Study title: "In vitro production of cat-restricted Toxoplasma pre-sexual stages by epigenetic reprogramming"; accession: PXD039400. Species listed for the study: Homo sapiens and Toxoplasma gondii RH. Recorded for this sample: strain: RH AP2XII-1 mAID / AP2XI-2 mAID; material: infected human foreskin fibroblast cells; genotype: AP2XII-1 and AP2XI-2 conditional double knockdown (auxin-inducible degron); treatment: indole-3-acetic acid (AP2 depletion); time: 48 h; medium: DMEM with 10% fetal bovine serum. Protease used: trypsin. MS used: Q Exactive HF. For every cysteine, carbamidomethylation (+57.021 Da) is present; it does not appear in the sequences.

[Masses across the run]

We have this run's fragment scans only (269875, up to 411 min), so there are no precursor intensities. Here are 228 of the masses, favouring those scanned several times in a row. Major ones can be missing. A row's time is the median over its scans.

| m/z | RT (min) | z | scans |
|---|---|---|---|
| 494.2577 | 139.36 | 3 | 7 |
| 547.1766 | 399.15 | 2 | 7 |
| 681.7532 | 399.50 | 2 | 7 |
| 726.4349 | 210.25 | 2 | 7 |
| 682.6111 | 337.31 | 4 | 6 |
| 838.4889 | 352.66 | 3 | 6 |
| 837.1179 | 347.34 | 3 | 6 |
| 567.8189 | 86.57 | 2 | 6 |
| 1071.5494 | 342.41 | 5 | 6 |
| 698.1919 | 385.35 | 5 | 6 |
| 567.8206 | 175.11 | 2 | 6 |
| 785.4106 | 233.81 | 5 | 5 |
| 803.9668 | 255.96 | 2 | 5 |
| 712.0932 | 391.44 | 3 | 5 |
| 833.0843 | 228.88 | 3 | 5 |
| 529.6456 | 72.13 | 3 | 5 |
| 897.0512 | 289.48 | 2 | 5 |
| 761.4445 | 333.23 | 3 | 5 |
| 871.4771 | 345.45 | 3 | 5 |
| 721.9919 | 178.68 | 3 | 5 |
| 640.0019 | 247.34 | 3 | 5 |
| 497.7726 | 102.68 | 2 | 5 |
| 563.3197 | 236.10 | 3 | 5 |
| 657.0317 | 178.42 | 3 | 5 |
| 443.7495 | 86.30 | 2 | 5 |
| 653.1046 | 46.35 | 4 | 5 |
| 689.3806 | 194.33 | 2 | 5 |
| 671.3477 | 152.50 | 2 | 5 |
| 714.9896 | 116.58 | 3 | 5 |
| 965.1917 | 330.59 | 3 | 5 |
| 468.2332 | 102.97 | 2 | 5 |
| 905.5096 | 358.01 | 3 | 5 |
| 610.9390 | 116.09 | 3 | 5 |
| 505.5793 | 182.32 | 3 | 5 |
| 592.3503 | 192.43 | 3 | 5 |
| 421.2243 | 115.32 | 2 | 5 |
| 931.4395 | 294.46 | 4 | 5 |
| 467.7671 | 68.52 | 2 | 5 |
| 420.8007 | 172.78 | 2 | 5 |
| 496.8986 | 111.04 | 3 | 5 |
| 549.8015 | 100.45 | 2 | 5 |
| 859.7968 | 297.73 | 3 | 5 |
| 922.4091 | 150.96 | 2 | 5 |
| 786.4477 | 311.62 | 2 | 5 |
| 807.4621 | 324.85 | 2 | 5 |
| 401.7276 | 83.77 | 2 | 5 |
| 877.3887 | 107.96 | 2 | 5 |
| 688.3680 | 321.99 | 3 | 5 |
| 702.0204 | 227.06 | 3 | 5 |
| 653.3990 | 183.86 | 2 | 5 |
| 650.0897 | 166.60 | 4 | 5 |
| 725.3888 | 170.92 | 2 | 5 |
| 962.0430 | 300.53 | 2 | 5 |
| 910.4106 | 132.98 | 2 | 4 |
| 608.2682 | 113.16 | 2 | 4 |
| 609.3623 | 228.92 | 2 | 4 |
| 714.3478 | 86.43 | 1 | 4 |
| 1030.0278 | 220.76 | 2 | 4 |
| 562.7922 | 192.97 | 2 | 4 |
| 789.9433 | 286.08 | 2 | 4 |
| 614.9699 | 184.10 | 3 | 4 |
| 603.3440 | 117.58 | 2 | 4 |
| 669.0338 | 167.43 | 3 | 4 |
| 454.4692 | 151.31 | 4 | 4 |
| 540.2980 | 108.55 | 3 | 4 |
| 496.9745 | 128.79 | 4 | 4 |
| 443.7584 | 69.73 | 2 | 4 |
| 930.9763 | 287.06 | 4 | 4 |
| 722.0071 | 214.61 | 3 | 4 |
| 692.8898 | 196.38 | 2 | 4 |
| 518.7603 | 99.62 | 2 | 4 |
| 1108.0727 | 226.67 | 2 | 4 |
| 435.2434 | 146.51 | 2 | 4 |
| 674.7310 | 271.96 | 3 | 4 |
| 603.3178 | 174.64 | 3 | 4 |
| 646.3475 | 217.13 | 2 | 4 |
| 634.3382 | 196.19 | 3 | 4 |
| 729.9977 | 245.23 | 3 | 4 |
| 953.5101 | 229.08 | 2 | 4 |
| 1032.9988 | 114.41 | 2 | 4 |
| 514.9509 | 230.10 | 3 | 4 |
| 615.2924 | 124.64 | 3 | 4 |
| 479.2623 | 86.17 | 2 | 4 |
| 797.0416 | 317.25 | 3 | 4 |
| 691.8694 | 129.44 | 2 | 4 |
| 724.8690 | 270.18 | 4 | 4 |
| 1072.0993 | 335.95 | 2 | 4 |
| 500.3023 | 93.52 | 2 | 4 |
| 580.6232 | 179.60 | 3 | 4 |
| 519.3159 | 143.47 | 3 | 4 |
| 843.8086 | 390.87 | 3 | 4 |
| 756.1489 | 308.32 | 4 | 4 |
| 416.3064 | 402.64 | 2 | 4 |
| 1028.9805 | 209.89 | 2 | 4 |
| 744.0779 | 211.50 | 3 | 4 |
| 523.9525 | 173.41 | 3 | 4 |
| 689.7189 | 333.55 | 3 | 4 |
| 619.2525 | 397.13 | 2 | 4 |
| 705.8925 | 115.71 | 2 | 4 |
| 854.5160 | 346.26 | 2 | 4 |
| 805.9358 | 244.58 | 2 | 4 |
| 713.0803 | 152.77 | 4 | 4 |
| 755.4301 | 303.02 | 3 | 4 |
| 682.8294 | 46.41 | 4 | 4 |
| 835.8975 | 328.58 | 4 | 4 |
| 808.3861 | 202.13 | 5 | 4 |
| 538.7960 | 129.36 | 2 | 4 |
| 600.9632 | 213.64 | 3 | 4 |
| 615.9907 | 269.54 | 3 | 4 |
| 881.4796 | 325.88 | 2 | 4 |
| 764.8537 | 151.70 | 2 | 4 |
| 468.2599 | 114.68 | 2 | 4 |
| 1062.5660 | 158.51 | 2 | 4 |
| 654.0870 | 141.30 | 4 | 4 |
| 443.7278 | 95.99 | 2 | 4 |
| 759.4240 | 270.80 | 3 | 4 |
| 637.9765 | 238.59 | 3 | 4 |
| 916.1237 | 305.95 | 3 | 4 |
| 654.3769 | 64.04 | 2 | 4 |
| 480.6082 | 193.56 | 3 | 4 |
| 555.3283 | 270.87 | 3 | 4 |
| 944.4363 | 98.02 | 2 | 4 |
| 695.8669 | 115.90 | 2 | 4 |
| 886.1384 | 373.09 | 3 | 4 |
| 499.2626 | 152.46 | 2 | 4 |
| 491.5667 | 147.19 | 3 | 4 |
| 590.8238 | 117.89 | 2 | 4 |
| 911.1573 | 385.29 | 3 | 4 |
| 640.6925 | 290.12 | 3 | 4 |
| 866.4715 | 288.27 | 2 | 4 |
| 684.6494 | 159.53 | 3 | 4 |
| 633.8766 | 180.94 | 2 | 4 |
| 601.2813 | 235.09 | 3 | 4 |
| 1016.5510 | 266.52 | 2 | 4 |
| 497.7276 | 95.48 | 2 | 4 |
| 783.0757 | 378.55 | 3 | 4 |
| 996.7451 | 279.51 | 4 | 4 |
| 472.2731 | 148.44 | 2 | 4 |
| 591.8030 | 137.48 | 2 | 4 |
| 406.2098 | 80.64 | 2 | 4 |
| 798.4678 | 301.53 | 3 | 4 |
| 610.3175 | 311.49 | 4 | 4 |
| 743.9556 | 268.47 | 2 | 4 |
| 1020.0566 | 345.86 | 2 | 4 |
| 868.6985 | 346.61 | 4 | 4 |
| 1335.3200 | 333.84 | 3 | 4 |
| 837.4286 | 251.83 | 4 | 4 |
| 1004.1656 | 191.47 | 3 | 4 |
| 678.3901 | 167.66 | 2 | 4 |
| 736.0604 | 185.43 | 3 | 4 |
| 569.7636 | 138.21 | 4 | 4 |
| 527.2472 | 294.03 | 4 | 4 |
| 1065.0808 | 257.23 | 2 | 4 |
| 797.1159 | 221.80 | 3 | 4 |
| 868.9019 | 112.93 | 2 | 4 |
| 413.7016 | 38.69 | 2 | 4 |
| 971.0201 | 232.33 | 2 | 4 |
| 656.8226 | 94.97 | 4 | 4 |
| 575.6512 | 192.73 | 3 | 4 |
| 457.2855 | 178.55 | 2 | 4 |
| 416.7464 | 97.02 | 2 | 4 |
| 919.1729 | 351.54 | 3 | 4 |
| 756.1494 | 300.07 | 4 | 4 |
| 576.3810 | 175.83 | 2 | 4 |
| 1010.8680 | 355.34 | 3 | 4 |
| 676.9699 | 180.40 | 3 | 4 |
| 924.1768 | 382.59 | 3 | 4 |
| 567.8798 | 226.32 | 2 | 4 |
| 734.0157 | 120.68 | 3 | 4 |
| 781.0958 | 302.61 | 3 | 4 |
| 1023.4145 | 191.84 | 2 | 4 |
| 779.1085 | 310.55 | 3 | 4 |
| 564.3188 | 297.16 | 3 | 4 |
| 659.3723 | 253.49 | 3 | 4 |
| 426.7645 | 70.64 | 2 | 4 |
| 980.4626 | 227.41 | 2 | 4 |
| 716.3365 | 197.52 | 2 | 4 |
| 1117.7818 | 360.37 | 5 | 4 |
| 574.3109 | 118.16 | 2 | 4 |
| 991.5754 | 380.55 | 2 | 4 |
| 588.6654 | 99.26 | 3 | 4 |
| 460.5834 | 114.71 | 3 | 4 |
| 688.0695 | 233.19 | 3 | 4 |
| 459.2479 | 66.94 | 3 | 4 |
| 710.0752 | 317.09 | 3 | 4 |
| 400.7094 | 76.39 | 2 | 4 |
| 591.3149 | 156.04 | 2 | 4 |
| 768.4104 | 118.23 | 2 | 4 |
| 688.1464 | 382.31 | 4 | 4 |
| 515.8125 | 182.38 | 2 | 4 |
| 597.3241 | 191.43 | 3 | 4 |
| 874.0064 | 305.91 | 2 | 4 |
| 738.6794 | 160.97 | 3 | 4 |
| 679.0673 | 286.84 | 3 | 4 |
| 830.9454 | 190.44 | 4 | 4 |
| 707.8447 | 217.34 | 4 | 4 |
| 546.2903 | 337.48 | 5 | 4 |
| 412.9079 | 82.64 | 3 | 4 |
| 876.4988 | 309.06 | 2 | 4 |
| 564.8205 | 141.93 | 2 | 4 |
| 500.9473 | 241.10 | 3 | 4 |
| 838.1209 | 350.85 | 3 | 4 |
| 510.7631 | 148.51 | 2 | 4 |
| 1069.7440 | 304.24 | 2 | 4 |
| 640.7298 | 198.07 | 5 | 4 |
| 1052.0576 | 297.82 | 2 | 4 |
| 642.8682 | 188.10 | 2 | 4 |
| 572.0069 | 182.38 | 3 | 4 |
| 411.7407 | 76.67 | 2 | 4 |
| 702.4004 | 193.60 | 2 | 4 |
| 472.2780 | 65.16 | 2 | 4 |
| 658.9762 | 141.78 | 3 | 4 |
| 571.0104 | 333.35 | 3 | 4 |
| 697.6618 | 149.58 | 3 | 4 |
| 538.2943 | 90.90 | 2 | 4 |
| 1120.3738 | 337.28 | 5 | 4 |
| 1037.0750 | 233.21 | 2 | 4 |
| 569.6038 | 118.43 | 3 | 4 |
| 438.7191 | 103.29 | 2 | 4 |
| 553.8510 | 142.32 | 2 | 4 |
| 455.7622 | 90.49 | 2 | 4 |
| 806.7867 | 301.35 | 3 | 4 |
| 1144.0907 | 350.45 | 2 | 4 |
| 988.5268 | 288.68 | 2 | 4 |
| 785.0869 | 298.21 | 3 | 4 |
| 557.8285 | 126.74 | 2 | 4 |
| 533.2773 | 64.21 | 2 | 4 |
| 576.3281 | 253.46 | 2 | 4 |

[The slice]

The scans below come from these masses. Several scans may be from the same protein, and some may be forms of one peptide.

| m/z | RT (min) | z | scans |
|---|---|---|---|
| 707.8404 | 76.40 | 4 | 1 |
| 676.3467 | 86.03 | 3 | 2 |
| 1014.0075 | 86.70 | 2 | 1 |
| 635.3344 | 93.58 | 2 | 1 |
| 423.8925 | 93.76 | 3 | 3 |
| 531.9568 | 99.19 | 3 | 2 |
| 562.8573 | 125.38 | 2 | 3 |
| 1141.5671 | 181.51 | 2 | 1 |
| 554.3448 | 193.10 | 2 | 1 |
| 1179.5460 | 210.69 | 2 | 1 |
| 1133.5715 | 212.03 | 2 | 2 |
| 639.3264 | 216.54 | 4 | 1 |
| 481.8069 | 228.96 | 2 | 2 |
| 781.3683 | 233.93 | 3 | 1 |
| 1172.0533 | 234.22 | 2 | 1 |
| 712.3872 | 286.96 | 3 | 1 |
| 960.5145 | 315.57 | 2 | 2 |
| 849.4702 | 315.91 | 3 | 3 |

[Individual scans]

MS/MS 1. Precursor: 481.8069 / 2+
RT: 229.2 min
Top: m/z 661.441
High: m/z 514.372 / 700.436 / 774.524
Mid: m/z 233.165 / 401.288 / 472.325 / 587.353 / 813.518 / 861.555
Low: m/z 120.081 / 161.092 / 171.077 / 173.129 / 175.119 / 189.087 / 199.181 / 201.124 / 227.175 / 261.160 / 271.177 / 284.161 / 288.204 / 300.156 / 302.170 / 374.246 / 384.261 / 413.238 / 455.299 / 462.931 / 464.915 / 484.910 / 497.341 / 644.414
Fragment ions:
y1+ +R 175.119
y2+ +L 288.204
y3+ +L 401.288
y4+ +L 514.372
y5+ +F 661.441
y6+ +L 774.524
y7+ +S 861.555
b2+ +TS 189.087
b3+ +L 302.170
y2-NH3+ 271.177
y3-NH3+ 384.261
y4-NH3+ 497.341
y5-NH3+ 644.414
b2-H2O+ 171.077
b3-H2O+ 284.161
a2+ 161.092
int SL-CO 173.129
int LL-CO 199.181
int SL 201.124
int LL 227.175
immonium F 120.081
First choice: TSLFLLLR
Reliability: 0.99
Protein: Signal recognition particle receptor subunit beta (BN1205_081830, B9QEY3, Toxoplasma gondii)
Likely interfering peptide: FLLDALIR, 2+, precursor 480.80. Ions: b2+ 261.160, b3+ 374.246, y4+ 472.325, y5+ 587.353, y6+ 700.436, y7+ 813.518

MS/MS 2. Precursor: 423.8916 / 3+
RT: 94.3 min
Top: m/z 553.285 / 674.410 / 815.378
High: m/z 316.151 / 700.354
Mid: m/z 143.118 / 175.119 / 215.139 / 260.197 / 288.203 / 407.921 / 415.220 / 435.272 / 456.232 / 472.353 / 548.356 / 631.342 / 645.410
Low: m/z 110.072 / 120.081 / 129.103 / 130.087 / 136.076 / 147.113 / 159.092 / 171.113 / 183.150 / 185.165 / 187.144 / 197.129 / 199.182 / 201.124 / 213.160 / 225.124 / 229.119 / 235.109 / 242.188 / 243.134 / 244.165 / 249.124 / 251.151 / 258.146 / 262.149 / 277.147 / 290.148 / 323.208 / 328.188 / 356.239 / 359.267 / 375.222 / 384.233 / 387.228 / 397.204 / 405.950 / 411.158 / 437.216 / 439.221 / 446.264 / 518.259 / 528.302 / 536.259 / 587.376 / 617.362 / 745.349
Fragment ions:
y1+ +R 175.119
y2+ +S 262.149
y4+ +GH 456.232
y5+ +P 553.285
y5++ 277.147
y6+ +F 700.354
y7+ +D 815.378
b2+ +IE 243.134
y5-NH3+ 536.259
b2-H2O+ 225.124
a2+ 215.139
int LVD 328.188
immonium H 110.072
immonium F 120.081
First choice: IELVDFPGHSR
Reliability: 0.99
Protein: Signal recognition particle receptor subunit beta (BN1205_081830, B9QEY3, Toxoplasma gondii)

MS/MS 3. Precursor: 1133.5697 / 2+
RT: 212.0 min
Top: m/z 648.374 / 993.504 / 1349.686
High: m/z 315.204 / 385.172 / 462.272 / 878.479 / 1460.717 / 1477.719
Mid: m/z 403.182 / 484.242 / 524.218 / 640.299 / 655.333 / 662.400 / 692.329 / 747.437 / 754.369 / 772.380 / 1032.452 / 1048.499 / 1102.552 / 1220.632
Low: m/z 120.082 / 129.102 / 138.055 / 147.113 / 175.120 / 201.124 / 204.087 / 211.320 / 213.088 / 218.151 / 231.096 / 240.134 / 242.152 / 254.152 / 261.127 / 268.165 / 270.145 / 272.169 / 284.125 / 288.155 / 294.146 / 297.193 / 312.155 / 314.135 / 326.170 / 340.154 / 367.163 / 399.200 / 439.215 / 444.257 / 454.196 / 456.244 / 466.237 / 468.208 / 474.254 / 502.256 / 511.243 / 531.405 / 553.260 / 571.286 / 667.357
Fragment ions:
y1+ +K 147.113
y2+ +A 218.151
y3+ +P 315.204
y4+ +F 462.272
y6+ +SV 648.374
y7+ +V 747.437
y8+ +M 878.479
y9+ +D 993.504
y11+ +NI 1220.632
y12+ +E 1349.686
y13+ +Q 1477.719
b4+ 403.182
b5+ +V 502.256
y1-H2O+ 129.102
y2-NH3+ 201.124
y3-H2O+ 297.193
y13-NH3+ 1460.717
b3-H2O+ 284.125
b4-H2O+ 385.172
b5-H2O+ 484.242
a5+ 474.254
int TE-H2O 213.088
int TE 231.096
int LQ 242.152
int TVS-H2O 270.145
int TVS 288.155
immonium F 120.082
First choice: ATETVSSLQENIDMVSVFPAK
Reliability: 0.99
Protein: Signal recognition particle receptor subunit beta (BN1205_081830, B9QEY3, Toxoplasma gondii)

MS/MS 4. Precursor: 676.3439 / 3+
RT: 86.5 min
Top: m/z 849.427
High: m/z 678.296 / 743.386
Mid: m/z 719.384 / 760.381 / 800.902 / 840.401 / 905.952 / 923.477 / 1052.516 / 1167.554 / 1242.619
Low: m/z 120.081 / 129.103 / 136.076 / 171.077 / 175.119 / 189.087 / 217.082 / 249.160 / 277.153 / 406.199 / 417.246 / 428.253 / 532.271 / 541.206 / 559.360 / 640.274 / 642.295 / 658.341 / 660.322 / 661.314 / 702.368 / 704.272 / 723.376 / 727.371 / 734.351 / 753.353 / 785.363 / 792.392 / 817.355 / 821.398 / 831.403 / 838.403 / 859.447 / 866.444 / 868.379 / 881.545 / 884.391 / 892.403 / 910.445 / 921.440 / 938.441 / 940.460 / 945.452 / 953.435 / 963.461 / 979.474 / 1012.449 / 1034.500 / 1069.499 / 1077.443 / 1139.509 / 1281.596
Fragment ions:
y1+ +R 175.119
y3+ +IE 417.246
y4+ +D 532.271
y5+ +E 661.314
y6+ +V 760.381
y7+ +V 859.447
y11+ 1242.619
y13++ +SR 743.386
y14++ +D 800.902
y15++ +P 849.427
y16++ +L 905.952
b2+ +TD 217.082
b7+ 785.363
y14-NH3++ 792.392
a2+ 189.087
First choice: TDLPDSRPQASVVEDIER
Reliability: 0.99
Protein: Signal recognition particle receptor subunit beta (BN1205_081830, B9QEY3, Toxoplasma gondii)

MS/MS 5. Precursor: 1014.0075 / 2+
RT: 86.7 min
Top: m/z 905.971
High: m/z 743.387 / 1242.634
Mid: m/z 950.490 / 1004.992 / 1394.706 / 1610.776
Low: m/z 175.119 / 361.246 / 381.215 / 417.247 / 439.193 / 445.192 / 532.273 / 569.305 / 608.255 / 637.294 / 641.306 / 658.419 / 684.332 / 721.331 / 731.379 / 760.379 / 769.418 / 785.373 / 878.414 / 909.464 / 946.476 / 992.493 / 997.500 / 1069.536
Same neutral mass as scan 4, in a different charge state and at about the same time. Recurring here: scan 4's b7+, y1+, y3+, y4+, y6+, y11+, y13++ and y16++.
Fragment ions:
y1+ +R 175.119
y3+ +IE 417.247
y4+ +D 532.273
y6+ +VE 760.379
y11+ 1242.634
y13++ +SR 743.387
y16++ +LPD 905.971
b7+ 785.373
b15+ 1610.776
First choice: TDLPDSRPQASVVEDIER
Reliability: 0.90
Protein: Signal recognition particle receptor subunit beta (BN1205_081830, B9QEY3, Toxoplasma gondii)

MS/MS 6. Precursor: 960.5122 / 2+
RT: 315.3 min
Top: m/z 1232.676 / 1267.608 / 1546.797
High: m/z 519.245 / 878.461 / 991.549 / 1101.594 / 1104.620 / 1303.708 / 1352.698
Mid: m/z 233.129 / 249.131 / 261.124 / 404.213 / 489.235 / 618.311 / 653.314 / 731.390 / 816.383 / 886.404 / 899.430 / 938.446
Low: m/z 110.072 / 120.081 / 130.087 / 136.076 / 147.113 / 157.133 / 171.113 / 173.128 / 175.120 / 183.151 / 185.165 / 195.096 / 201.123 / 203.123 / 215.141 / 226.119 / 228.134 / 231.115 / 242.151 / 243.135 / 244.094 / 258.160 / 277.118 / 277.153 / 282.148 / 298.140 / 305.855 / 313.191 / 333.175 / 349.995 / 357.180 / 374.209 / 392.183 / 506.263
Fragment ions:
y1+ +K 147.113
y3+ +AD 333.175
y4+ +A 404.213
y5+ +D 519.245
y6+ +V 618.311
y7+ +L 731.390
y8+ +F 878.461
y9+ +L 991.549
y10+ +L 1104.620
y12+ +GA 1232.676
y13+ +A 1303.708
y15+ +DQ 1546.797
b2+ +PY 261.124
b3+ +I 374.209
b4+ +D 489.235
b8+ 816.383
y1-NH3+ 130.087
a2+ 233.129
int GAL 242.151
int DQ 244.094
int YI 277.153
int IDQ 357.180
int YID 392.183
immonium F 120.081
immonium Y 136.076
First choice: PYIDQAGALLFLVDAADK
Reliability: 0.98
Protein: Signal recognition particle receptor subunit beta (BN1205_081830, B9QEY3, Toxoplasma gondii)

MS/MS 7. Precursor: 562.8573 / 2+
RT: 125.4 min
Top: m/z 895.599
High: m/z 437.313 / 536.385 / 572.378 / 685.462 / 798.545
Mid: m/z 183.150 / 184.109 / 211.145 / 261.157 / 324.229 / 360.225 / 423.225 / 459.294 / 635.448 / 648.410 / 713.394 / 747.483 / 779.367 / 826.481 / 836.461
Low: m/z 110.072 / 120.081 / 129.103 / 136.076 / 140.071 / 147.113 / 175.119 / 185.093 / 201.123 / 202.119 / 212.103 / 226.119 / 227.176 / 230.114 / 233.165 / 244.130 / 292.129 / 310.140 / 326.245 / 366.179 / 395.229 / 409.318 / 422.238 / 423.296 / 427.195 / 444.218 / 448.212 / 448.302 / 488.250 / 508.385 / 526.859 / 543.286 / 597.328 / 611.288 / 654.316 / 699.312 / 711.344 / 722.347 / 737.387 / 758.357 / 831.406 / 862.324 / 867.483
Fragment ions:
y1+ +K 147.113
y2+ +N 261.157
y3+ +V 360.225
y4+ +V 459.294
y5+ +L 572.378
y6+ +L 685.462
y7+ +L 798.545
y8+ +P 895.599
y8++ 448.302
b2+ +QT 230.114
y1-H2O+ 129.103
y2-NH3+ 244.130
b2-H2O+ 212.103
b3-NH3+ 310.140
b4-H2O+ 422.238
b4-NH3+ 423.225
b6-H2O+ 648.410
b7-H2O+ 747.483
a2+ 202.119
int PL-CO 183.150
int PL 211.145
int LL 227.176
int PLL 324.229
int LLV 326.245
int PLLL 437.313
int PLLLV 536.385
int PLLLVV 635.448
First choice: QTPLLLVVNK
Reliability: 0.99
Protein: Signal recognition particle receptor subunit beta (BN1205_081830, B9QEY3, Toxoplasma gondii)

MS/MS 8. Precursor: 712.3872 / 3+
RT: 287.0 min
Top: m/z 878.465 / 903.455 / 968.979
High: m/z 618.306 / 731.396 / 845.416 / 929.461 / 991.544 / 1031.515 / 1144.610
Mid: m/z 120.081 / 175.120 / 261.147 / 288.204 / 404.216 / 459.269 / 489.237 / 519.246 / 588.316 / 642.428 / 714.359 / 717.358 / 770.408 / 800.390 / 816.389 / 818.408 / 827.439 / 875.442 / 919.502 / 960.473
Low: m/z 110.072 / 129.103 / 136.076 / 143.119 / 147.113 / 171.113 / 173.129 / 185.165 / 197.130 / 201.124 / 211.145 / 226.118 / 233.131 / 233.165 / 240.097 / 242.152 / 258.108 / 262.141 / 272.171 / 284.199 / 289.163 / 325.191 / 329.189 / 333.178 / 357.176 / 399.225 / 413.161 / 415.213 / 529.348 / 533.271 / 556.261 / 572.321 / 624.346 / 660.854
Against scan 6, the neutral mass is about 215.13 Da heavier. Recurring here: scan 6's y1+, y3+, y4+, y5+, y6+, y7+, y8+ and y9+. Moved by the same mass: that scan's b8+ to 1031.515 (b10+ here).
Fragment ions:
y1+ +K 147.113
y2+ +D 262.141
y3+ +A 333.178
y4+ +A 404.216
y5+ +D 519.246
y6+ +V 618.306
y7+ +L 731.396
y8+ +F 878.465
y9+ +L 991.544
b8+ 903.455
b9+ +G 960.473
b10+ +A 1031.515
b11+ +L 1144.610
y1-H2O+ 129.103
y7-NH3+ 714.359
int GAL 242.152
int DAA 258.108
int IDQ 357.176
int LVDA 399.225
int PYID 489.237
immonium F 120.081
immonium Y 136.076
First choice: SKPYIDQAGALLFLVDAADK
Reliability: 0.99
Protein: Signal recognition particle receptor subunit beta (BN1205_081830, B9QEY3, Toxoplasma gondii)

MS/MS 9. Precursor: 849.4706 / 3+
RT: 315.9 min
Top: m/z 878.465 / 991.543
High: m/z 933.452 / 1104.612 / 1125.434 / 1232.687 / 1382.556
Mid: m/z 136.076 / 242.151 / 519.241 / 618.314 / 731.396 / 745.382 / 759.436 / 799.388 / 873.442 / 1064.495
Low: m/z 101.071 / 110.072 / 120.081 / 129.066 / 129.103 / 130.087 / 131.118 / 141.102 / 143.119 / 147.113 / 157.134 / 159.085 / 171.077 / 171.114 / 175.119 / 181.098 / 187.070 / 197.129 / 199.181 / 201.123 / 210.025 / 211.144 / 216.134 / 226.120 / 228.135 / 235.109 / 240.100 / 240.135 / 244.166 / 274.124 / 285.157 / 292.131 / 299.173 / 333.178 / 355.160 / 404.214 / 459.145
Relative to scan 8, this peptide measures about 411.25 Da heavier. The peaks in common include scan 8's y1+, y3+, y4+, y5+, y6+, y7+, y8+ and y9+.
Fragment ions:
y1+ +K 147.113
y3+ +AD 333.178
y4+ +A 404.214
y5+ +D 519.241
y6+ +V 618.314
y7+ +L 731.396
y8+ +F 878.465
y9+ +L 991.543
y12+ +GAL 1232.687
b2+ +LQ 242.151
b3+ +G 299.173
y1-H2O+ 129.103
y1-NH3+ 130.087
int AG 129.066
int GL-CO 143.119
int GL 171.114
int DA 187.070
int LS 201.123
int SK 216.134
immonium Q 101.071
immonium F 120.081
immonium Y 136.076
First choice: LQGLSKPYIDQAGALLFLVDAADK
Reliability: 0.99
Protein: Signal recognition particle receptor subunit beta (BN1205_081830, B9QEY3, Toxoplasma gondii)

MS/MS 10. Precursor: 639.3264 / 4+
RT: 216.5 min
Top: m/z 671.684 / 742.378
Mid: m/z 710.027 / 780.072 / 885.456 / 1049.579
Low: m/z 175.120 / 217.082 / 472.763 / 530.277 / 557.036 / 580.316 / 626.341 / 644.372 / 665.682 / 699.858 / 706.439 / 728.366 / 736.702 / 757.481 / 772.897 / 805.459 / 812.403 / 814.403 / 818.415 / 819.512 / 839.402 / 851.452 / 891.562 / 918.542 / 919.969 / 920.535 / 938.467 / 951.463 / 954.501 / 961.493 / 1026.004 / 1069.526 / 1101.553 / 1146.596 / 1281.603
Fragment ions:
y1+ +R 175.120
y7++ 472.763
y8++ +D 530.277
y13++ 772.897
y15++ +PQ 885.456
y17+++ +SR 671.684
y18+++ +D 710.027
y19+++ +P 742.378
y19++++ 557.036
y20+++ +L 780.072
y21+++ +D 818.415
b2+ +TD 217.082
b19++ 1069.526
y6-NH3+ 814.403
y16-H2O++ 954.501
First choice: TDLPDSRPQASVVEDIEREIER
Reliability: 0.99
Protein: Signal recognition particle receptor subunit beta (BN1205_081830, B9QEY3, Toxoplasma gondii)

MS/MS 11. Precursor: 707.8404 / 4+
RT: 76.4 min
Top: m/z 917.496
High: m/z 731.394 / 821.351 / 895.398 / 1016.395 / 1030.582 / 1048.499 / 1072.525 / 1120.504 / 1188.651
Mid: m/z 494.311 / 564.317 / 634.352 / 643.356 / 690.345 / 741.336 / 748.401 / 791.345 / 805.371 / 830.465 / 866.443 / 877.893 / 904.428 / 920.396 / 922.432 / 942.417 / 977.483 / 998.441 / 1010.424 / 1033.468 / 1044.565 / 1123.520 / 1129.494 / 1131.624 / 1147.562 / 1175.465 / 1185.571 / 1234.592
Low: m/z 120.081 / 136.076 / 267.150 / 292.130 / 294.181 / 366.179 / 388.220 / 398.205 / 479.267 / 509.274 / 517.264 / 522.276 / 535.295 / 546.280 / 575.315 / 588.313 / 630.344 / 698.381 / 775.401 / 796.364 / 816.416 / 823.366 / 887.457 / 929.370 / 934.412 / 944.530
Fragment ions:
y5+ 575.315
y6+ +D 690.345
y7+ +D 805.371
y8+ +D 920.396
y9+ +K 1048.499
y10+ +V 1147.562
y11+ +S 1234.592
y13++ +SC 741.336
y14++ +C 821.351
y15++ +I 877.893
y16++ +E 942.417
b5+ 564.317
b7+ +PS 748.401
b9+ +PV 944.530
y20-H2O++ 1123.520
b6-H2O+ 643.356
First choice: ILEHAPSPVEICSCSVKDDDTAEVR as its M+1 isotope
Reliability: 0.99
Protein: Signal recognition particle receptor subunit beta (BN1205_081830, B9QEY3, Toxoplasma gondii)

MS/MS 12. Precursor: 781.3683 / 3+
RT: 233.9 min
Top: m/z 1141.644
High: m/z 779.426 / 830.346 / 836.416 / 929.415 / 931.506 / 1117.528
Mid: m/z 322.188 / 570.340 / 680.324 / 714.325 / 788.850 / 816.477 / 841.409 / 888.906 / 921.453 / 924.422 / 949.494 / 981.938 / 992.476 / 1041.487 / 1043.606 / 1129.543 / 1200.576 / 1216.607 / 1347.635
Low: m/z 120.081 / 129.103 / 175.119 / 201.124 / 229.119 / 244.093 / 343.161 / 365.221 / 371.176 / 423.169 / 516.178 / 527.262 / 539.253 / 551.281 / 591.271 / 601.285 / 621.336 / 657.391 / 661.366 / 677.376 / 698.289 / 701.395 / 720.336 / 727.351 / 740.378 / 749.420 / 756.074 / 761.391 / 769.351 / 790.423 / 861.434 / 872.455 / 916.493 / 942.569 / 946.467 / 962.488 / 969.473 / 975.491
Fragment ions:
y3+ +AFK 365.221
y5+ +GE 551.281
y6+ +E 680.324
y8+ +GV 836.416
y9+ +I 949.494
y1-H2O+ 129.103
y7-H2O+ 761.391
immonium F 120.081
First choice: AAMLEGEDDVTNFIGVEGEAFK
Reliability: 0.60
Other candidates: other, probability 0.40
Protein: Signal recognition particle receptor subunit beta (BN1205_081830, B9QEY3, Toxoplasma gondii), if the peptide is right

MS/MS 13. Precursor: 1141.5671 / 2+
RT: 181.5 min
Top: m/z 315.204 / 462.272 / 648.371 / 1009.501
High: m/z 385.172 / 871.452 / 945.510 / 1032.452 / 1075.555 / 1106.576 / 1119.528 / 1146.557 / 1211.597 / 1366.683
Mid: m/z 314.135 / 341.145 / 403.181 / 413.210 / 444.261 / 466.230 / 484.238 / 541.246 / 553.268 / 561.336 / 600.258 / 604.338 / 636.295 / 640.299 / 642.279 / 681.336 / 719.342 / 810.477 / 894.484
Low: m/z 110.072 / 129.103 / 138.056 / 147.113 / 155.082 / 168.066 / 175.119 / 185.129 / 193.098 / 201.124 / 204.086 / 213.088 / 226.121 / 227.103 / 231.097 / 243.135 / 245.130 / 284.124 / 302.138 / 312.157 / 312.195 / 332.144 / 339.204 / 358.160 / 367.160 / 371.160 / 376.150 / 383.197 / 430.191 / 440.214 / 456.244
Compared with scan 3, the neutral mass is about 15.99 Da heavier. Recurring here: scan 3's b4+, y1+, y3+, y4+ and y6+. Moved by the same mass: scan 3's y8+ to 894.484, y9+ to 1009.501.
Fragment ions:
y1+ +K 147.113
y3+ +PA 315.204
y4+ +F 462.272
y5+ +V 561.336
y6+ +S 648.371
y8+ +M(ox)V 894.484
y9+ +D 1009.501
b3+ +ATE 302.138
b4+ +T 403.181
y1-H2O+ 129.103
y2-NH3+ 201.124
y4-H2O+ 444.261
y9-CH4SO+ 945.510
b2-H2O+ 155.082
b3-H2O+ 284.124
b4-H2O+ 385.172
b5-H2O+ 484.238
int TET-H2O 314.135
int TET 332.144
First choice: ATETVSSLQENIDM(ox)VSVFPAK
Reliability: 0.90
Protein: Signal recognition particle receptor subunit beta (BN1205_081830, B9QEY3, Toxoplasma gondii)

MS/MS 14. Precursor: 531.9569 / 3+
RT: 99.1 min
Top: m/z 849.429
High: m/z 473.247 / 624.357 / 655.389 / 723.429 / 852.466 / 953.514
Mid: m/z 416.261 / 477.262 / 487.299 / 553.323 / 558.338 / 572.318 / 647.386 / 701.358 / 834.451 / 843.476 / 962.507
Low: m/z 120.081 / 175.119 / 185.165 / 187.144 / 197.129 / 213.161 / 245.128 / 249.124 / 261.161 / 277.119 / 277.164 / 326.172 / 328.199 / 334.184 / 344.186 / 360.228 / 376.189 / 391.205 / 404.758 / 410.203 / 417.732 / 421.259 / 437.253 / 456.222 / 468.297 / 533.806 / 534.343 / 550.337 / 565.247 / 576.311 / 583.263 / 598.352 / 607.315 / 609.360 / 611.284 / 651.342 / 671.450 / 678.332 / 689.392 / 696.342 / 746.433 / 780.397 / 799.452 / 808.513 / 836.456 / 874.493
Fragment ions:
y1+ +R 175.119
y3+ +QL 416.261
y4+ +A 487.299
y5+ +A 558.338
y6+ +P 655.389
y6++ 328.199
y8+ +GS 799.452
b5+ 583.263
b6+ +L 696.342
b5-H2O+ 565.247
b6-H2O+ 678.332
b14-H2O++ 701.358
First choice: SAWHTLVGSPAAQLR
Reliability: 0.99
Protein: Signal recognition particle receptor subunit beta (BN1205_081830, B9QEY3, Toxoplasma gondii)

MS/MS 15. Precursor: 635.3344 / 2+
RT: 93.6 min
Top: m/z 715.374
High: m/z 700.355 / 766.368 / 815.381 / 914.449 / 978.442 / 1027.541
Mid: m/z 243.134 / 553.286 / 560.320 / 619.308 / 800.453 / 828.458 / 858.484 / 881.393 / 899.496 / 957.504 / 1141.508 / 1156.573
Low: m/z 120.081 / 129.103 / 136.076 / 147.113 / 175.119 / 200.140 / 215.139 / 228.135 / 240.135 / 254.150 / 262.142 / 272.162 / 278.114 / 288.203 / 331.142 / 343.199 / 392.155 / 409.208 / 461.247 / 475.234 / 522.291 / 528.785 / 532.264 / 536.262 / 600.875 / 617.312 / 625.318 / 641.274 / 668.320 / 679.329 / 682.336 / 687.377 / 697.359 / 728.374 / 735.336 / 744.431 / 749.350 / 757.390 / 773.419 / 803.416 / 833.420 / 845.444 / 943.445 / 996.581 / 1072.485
Same neutral mass as scan 2, in a different charge state. The peaks in common include that scan's b2+, y1+, y5+, y6+ and y7+.
Fragment ions:
y1+ +R 175.119
y5+ 553.286
y6+ +F 700.355
y7+ +D 815.381
y8+ +V 914.449
y9+ +L 1027.541
y10+ +E 1156.573
b2+ +IE 243.134
y5-NH3+ 536.262
a2+ 215.139
immonium F 120.081
First choice: IELVDFPGHSR
Reliability: 0.99
Protein: Signal recognition particle receptor subunit beta (BN1205_081830, B9QEY3, Toxoplasma gondii)

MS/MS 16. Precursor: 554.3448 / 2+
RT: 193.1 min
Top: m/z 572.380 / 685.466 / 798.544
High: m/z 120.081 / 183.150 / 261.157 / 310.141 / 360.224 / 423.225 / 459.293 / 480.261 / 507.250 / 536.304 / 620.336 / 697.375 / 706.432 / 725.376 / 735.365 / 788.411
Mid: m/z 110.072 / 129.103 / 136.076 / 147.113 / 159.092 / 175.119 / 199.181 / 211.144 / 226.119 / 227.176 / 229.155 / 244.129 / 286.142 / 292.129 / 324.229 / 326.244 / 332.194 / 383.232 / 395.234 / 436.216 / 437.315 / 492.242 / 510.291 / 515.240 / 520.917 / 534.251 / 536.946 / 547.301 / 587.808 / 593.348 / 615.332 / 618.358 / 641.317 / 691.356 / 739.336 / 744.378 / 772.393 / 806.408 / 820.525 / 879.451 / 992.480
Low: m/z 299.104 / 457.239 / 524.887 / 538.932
Compared with scan 7, this peptide measures about 17.03 Da lighter. Shared peaks include scan 7's y1+, y2+, y3+, y4+, y5+, y6+ and y7+.
Fragment ions:
y1+ +K 147.113
y2+ +N 261.157
y3+ +V 360.224
y4+ +V 459.293
y5+ +L 572.380
y6+ +L 685.466
y7+ +L 798.544
b3+ +(pyro)-QTP 310.141
b4+ +L 423.225
b5+ +L 536.304
y1-H2O+ 129.103
y2-NH3+ 244.129
b3-H2O+ 292.129
int PLL 324.229
int LLV 326.244
int PLLL 437.315
First choice: (pyro)-QTPLLLVVNK
Reliability: 0.99
Protein: Signal recognition particle receptor subunit beta (BN1205_081830, B9QEY3, Toxoplasma gondii)

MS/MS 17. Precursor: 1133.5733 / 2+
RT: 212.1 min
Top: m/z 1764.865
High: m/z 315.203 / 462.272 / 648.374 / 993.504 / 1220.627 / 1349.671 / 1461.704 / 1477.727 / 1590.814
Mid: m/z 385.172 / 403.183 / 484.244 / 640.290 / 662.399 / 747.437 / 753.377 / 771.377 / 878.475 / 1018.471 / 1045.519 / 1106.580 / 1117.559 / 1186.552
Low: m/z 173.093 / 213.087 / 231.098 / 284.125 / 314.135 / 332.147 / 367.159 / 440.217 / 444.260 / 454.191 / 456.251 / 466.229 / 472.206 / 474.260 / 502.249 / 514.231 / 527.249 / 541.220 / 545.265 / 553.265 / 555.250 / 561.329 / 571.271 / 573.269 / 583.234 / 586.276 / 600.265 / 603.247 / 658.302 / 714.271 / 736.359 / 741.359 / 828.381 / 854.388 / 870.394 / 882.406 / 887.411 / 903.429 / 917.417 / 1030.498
The same precursor as scan 3 and at about the same time. Shared peaks include that scan's y4+, y6+, y7+, y8+, y9+, y11+, y12+ and y13+.
Fragment ions:
y3+ +PAK 315.203
y4+ +F 462.272
y5+ +V 561.329
y6+ +S 648.374
y7+ +V 747.437
y8+ +M 878.475
y9+ +D 993.504
y10+ +I 1106.580
y11+ +N 1220.627
y12+ +E 1349.671
y13+ +Q 1477.727
y14+ +L 1590.814
y16+ +SS 1764.865
b2+ +AT 173.093
b4+ +ET 403.183
b5+ +V 502.249
y4-H2O+ 444.260
b3-H2O+ 284.125
b4-H2O+ 385.172
b5-H2O+ 484.244
b6-H2O+ 571.271
b7-H2O+ 658.302
b8-H2O+ 771.377
int TE-H2O 213.087
int TE 231.098
First choice: ATETVSSLQENIDMVSVFPAK
Reliability: 0.99
Protein: Signal recognition particle receptor subunit beta (BN1205_081830, B9QEY3, Toxoplasma gondii)

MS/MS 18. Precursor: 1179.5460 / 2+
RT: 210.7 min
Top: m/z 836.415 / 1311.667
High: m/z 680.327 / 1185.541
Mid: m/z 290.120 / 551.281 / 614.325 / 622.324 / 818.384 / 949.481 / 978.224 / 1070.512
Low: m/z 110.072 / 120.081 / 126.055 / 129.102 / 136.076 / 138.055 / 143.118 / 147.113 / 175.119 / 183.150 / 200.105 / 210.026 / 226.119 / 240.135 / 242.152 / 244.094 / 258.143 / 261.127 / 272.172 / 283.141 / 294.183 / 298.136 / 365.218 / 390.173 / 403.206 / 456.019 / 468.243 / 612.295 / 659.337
Fragment ions:
y1+ +K 147.113
y2+ +F 294.183
y3+ +A 365.218
y5+ +GE 551.281
y6+ +E 680.327
y8+ +GV 836.415
y9+ +I 949.481
y12+ +TNF 1311.667
b3+ +AAM(ox) 290.120
b4+ +L 403.206
y1-H2O+ 129.102
b3-CH4SO+ 226.119
b5-CH4SO+ 468.243
int M(ox)L 261.127
int M(ox)LE 390.173
immonium F 120.081
First choice: AAM(ox)LEGEDDVTNFIGVEGEAFK
Reliability: 0.90
Protein: Signal recognition particle receptor subunit beta (BN1205_081830, B9QEY3, Toxoplasma gondii)

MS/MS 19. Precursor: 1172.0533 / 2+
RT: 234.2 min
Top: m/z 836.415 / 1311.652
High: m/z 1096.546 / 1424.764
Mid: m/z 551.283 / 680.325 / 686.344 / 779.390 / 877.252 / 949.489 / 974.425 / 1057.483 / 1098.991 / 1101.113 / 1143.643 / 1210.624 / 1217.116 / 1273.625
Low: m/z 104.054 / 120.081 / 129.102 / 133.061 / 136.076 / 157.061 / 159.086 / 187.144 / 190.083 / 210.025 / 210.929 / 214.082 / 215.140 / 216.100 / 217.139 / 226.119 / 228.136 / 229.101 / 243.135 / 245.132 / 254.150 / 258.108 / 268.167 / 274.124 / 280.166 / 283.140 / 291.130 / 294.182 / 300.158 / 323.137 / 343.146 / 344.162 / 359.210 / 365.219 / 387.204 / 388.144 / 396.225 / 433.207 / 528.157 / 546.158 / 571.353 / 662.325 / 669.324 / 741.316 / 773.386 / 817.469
Fragment ions:
y2+ +FK 294.182
y3+ +A 365.219
y5+ +GE 551.283
y6+ +E 680.325
y7+ +V 779.390
y8+ +G 836.415
y9+ +I 949.489
y10+ +F 1096.546
y11+ +N 1210.624
y12+ +T 1311.652
b3+ +AAM 274.124
b4+ +L 387.204
y1-H2O+ 129.102
y6-H2O+ 662.325
a4+ 359.210
int LE-CO 215.140
int TN 216.100
int ML-CO 217.139
int LE 243.135
int ML 245.132
int GEA 258.108
int LEG 300.158
immonium M 104.054
immonium F 120.081
First choice: AAMLEGEDDVTNFIGVEGEAFK as its M+1 isotope
Reliability: 0.99
Protein: Signal recognition particle receptor subunit beta (BN1205_081830, B9QEY3, Toxoplasma gondii)

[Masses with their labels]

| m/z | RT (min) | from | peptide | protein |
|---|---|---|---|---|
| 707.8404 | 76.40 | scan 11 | ILEHAPSPVEICSCSVKDDDTAEVR as its M+1 isotope | Signal recognition particle receptor subunit beta (B9QEY3) |
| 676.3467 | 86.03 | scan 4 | TDLPDSRPQASVVEDIER | Signal recognition particle receptor subunit beta (B9QEY3) |
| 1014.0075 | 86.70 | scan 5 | TDLPDSRPQASVVEDIER | Signal recognition particle receptor subunit beta (B9QEY3) |
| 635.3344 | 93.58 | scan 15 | IELVDFPGHSR | Signal recognition particle receptor subunit beta (B9QEY3) |
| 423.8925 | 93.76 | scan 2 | IELVDFPGHSR | Signal recognition particle receptor subunit beta (B9QEY3) |
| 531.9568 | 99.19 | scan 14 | SAWHTLVGSPAAQLR | Signal recognition particle receptor subunit beta (B9QEY3) |
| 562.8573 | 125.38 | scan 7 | QTPLLLVVNK | Signal recognition particle receptor subunit beta (B9QEY3) |
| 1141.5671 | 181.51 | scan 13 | ATETVSSLQENIDM(ox)VSVFPAK | Signal recognition particle receptor subunit beta (B9QEY3) |
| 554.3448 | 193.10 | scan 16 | (pyro)-QTPLLLVVNK | Signal recognition particle receptor subunit beta (B9QEY3) |
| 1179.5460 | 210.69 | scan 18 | AAM(ox)LEGEDDVTNFIGVEGEAFK | Signal recognition particle receptor subunit beta (B9QEY3) |
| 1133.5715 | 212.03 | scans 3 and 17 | ATETVSSLQENIDMVSVFPAK | Signal recognition particle receptor subunit beta (B9QEY3) |
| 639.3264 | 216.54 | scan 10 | TDLPDSRPQASVVEDIEREIER | Signal recognition particle receptor subunit beta (B9QEY3) |
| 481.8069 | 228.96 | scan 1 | TSLFLLLR | Signal recognition particle receptor subunit beta (B9QEY3) |
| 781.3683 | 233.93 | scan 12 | AAMLEGEDDVTNFIGVEGEAFK (uncertain) | Signal recognition particle receptor subunit beta (B9QEY3), if the peptide is right |
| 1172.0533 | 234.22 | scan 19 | AAMLEGEDDVTNFIGVEGEAFK as its M+1 isotope | Signal recognition particle receptor subunit beta (B9QEY3) |
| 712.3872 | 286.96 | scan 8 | SKPYIDQAGALLFLVDAADK | Signal recognition particle receptor subunit beta (B9QEY3) |
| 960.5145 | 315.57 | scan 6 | PYIDQAGALLFLVDAADK | Signal recognition particle receptor subunit beta (B9QEY3) |
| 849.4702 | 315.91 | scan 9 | LQGLSKPYIDQAGALLFLVDAADK | Signal recognition particle receptor subunit beta (B9QEY3) |

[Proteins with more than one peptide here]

- Scans 1, 2, 3, 4, 5, 6, 7, 8, 9, 10, 11, 13, 14, 15, 16, 17, 18 and 19: 12 peptides of Signal recognition particle receptor subunit beta (BN1205_081830, B9QEY3, Toxoplasma gondii). These scans cover residues 60-74, 141-148, 152-172, 197-231, 254-285 and 291-337 of its 347 residues. Scan 12 may belong here too.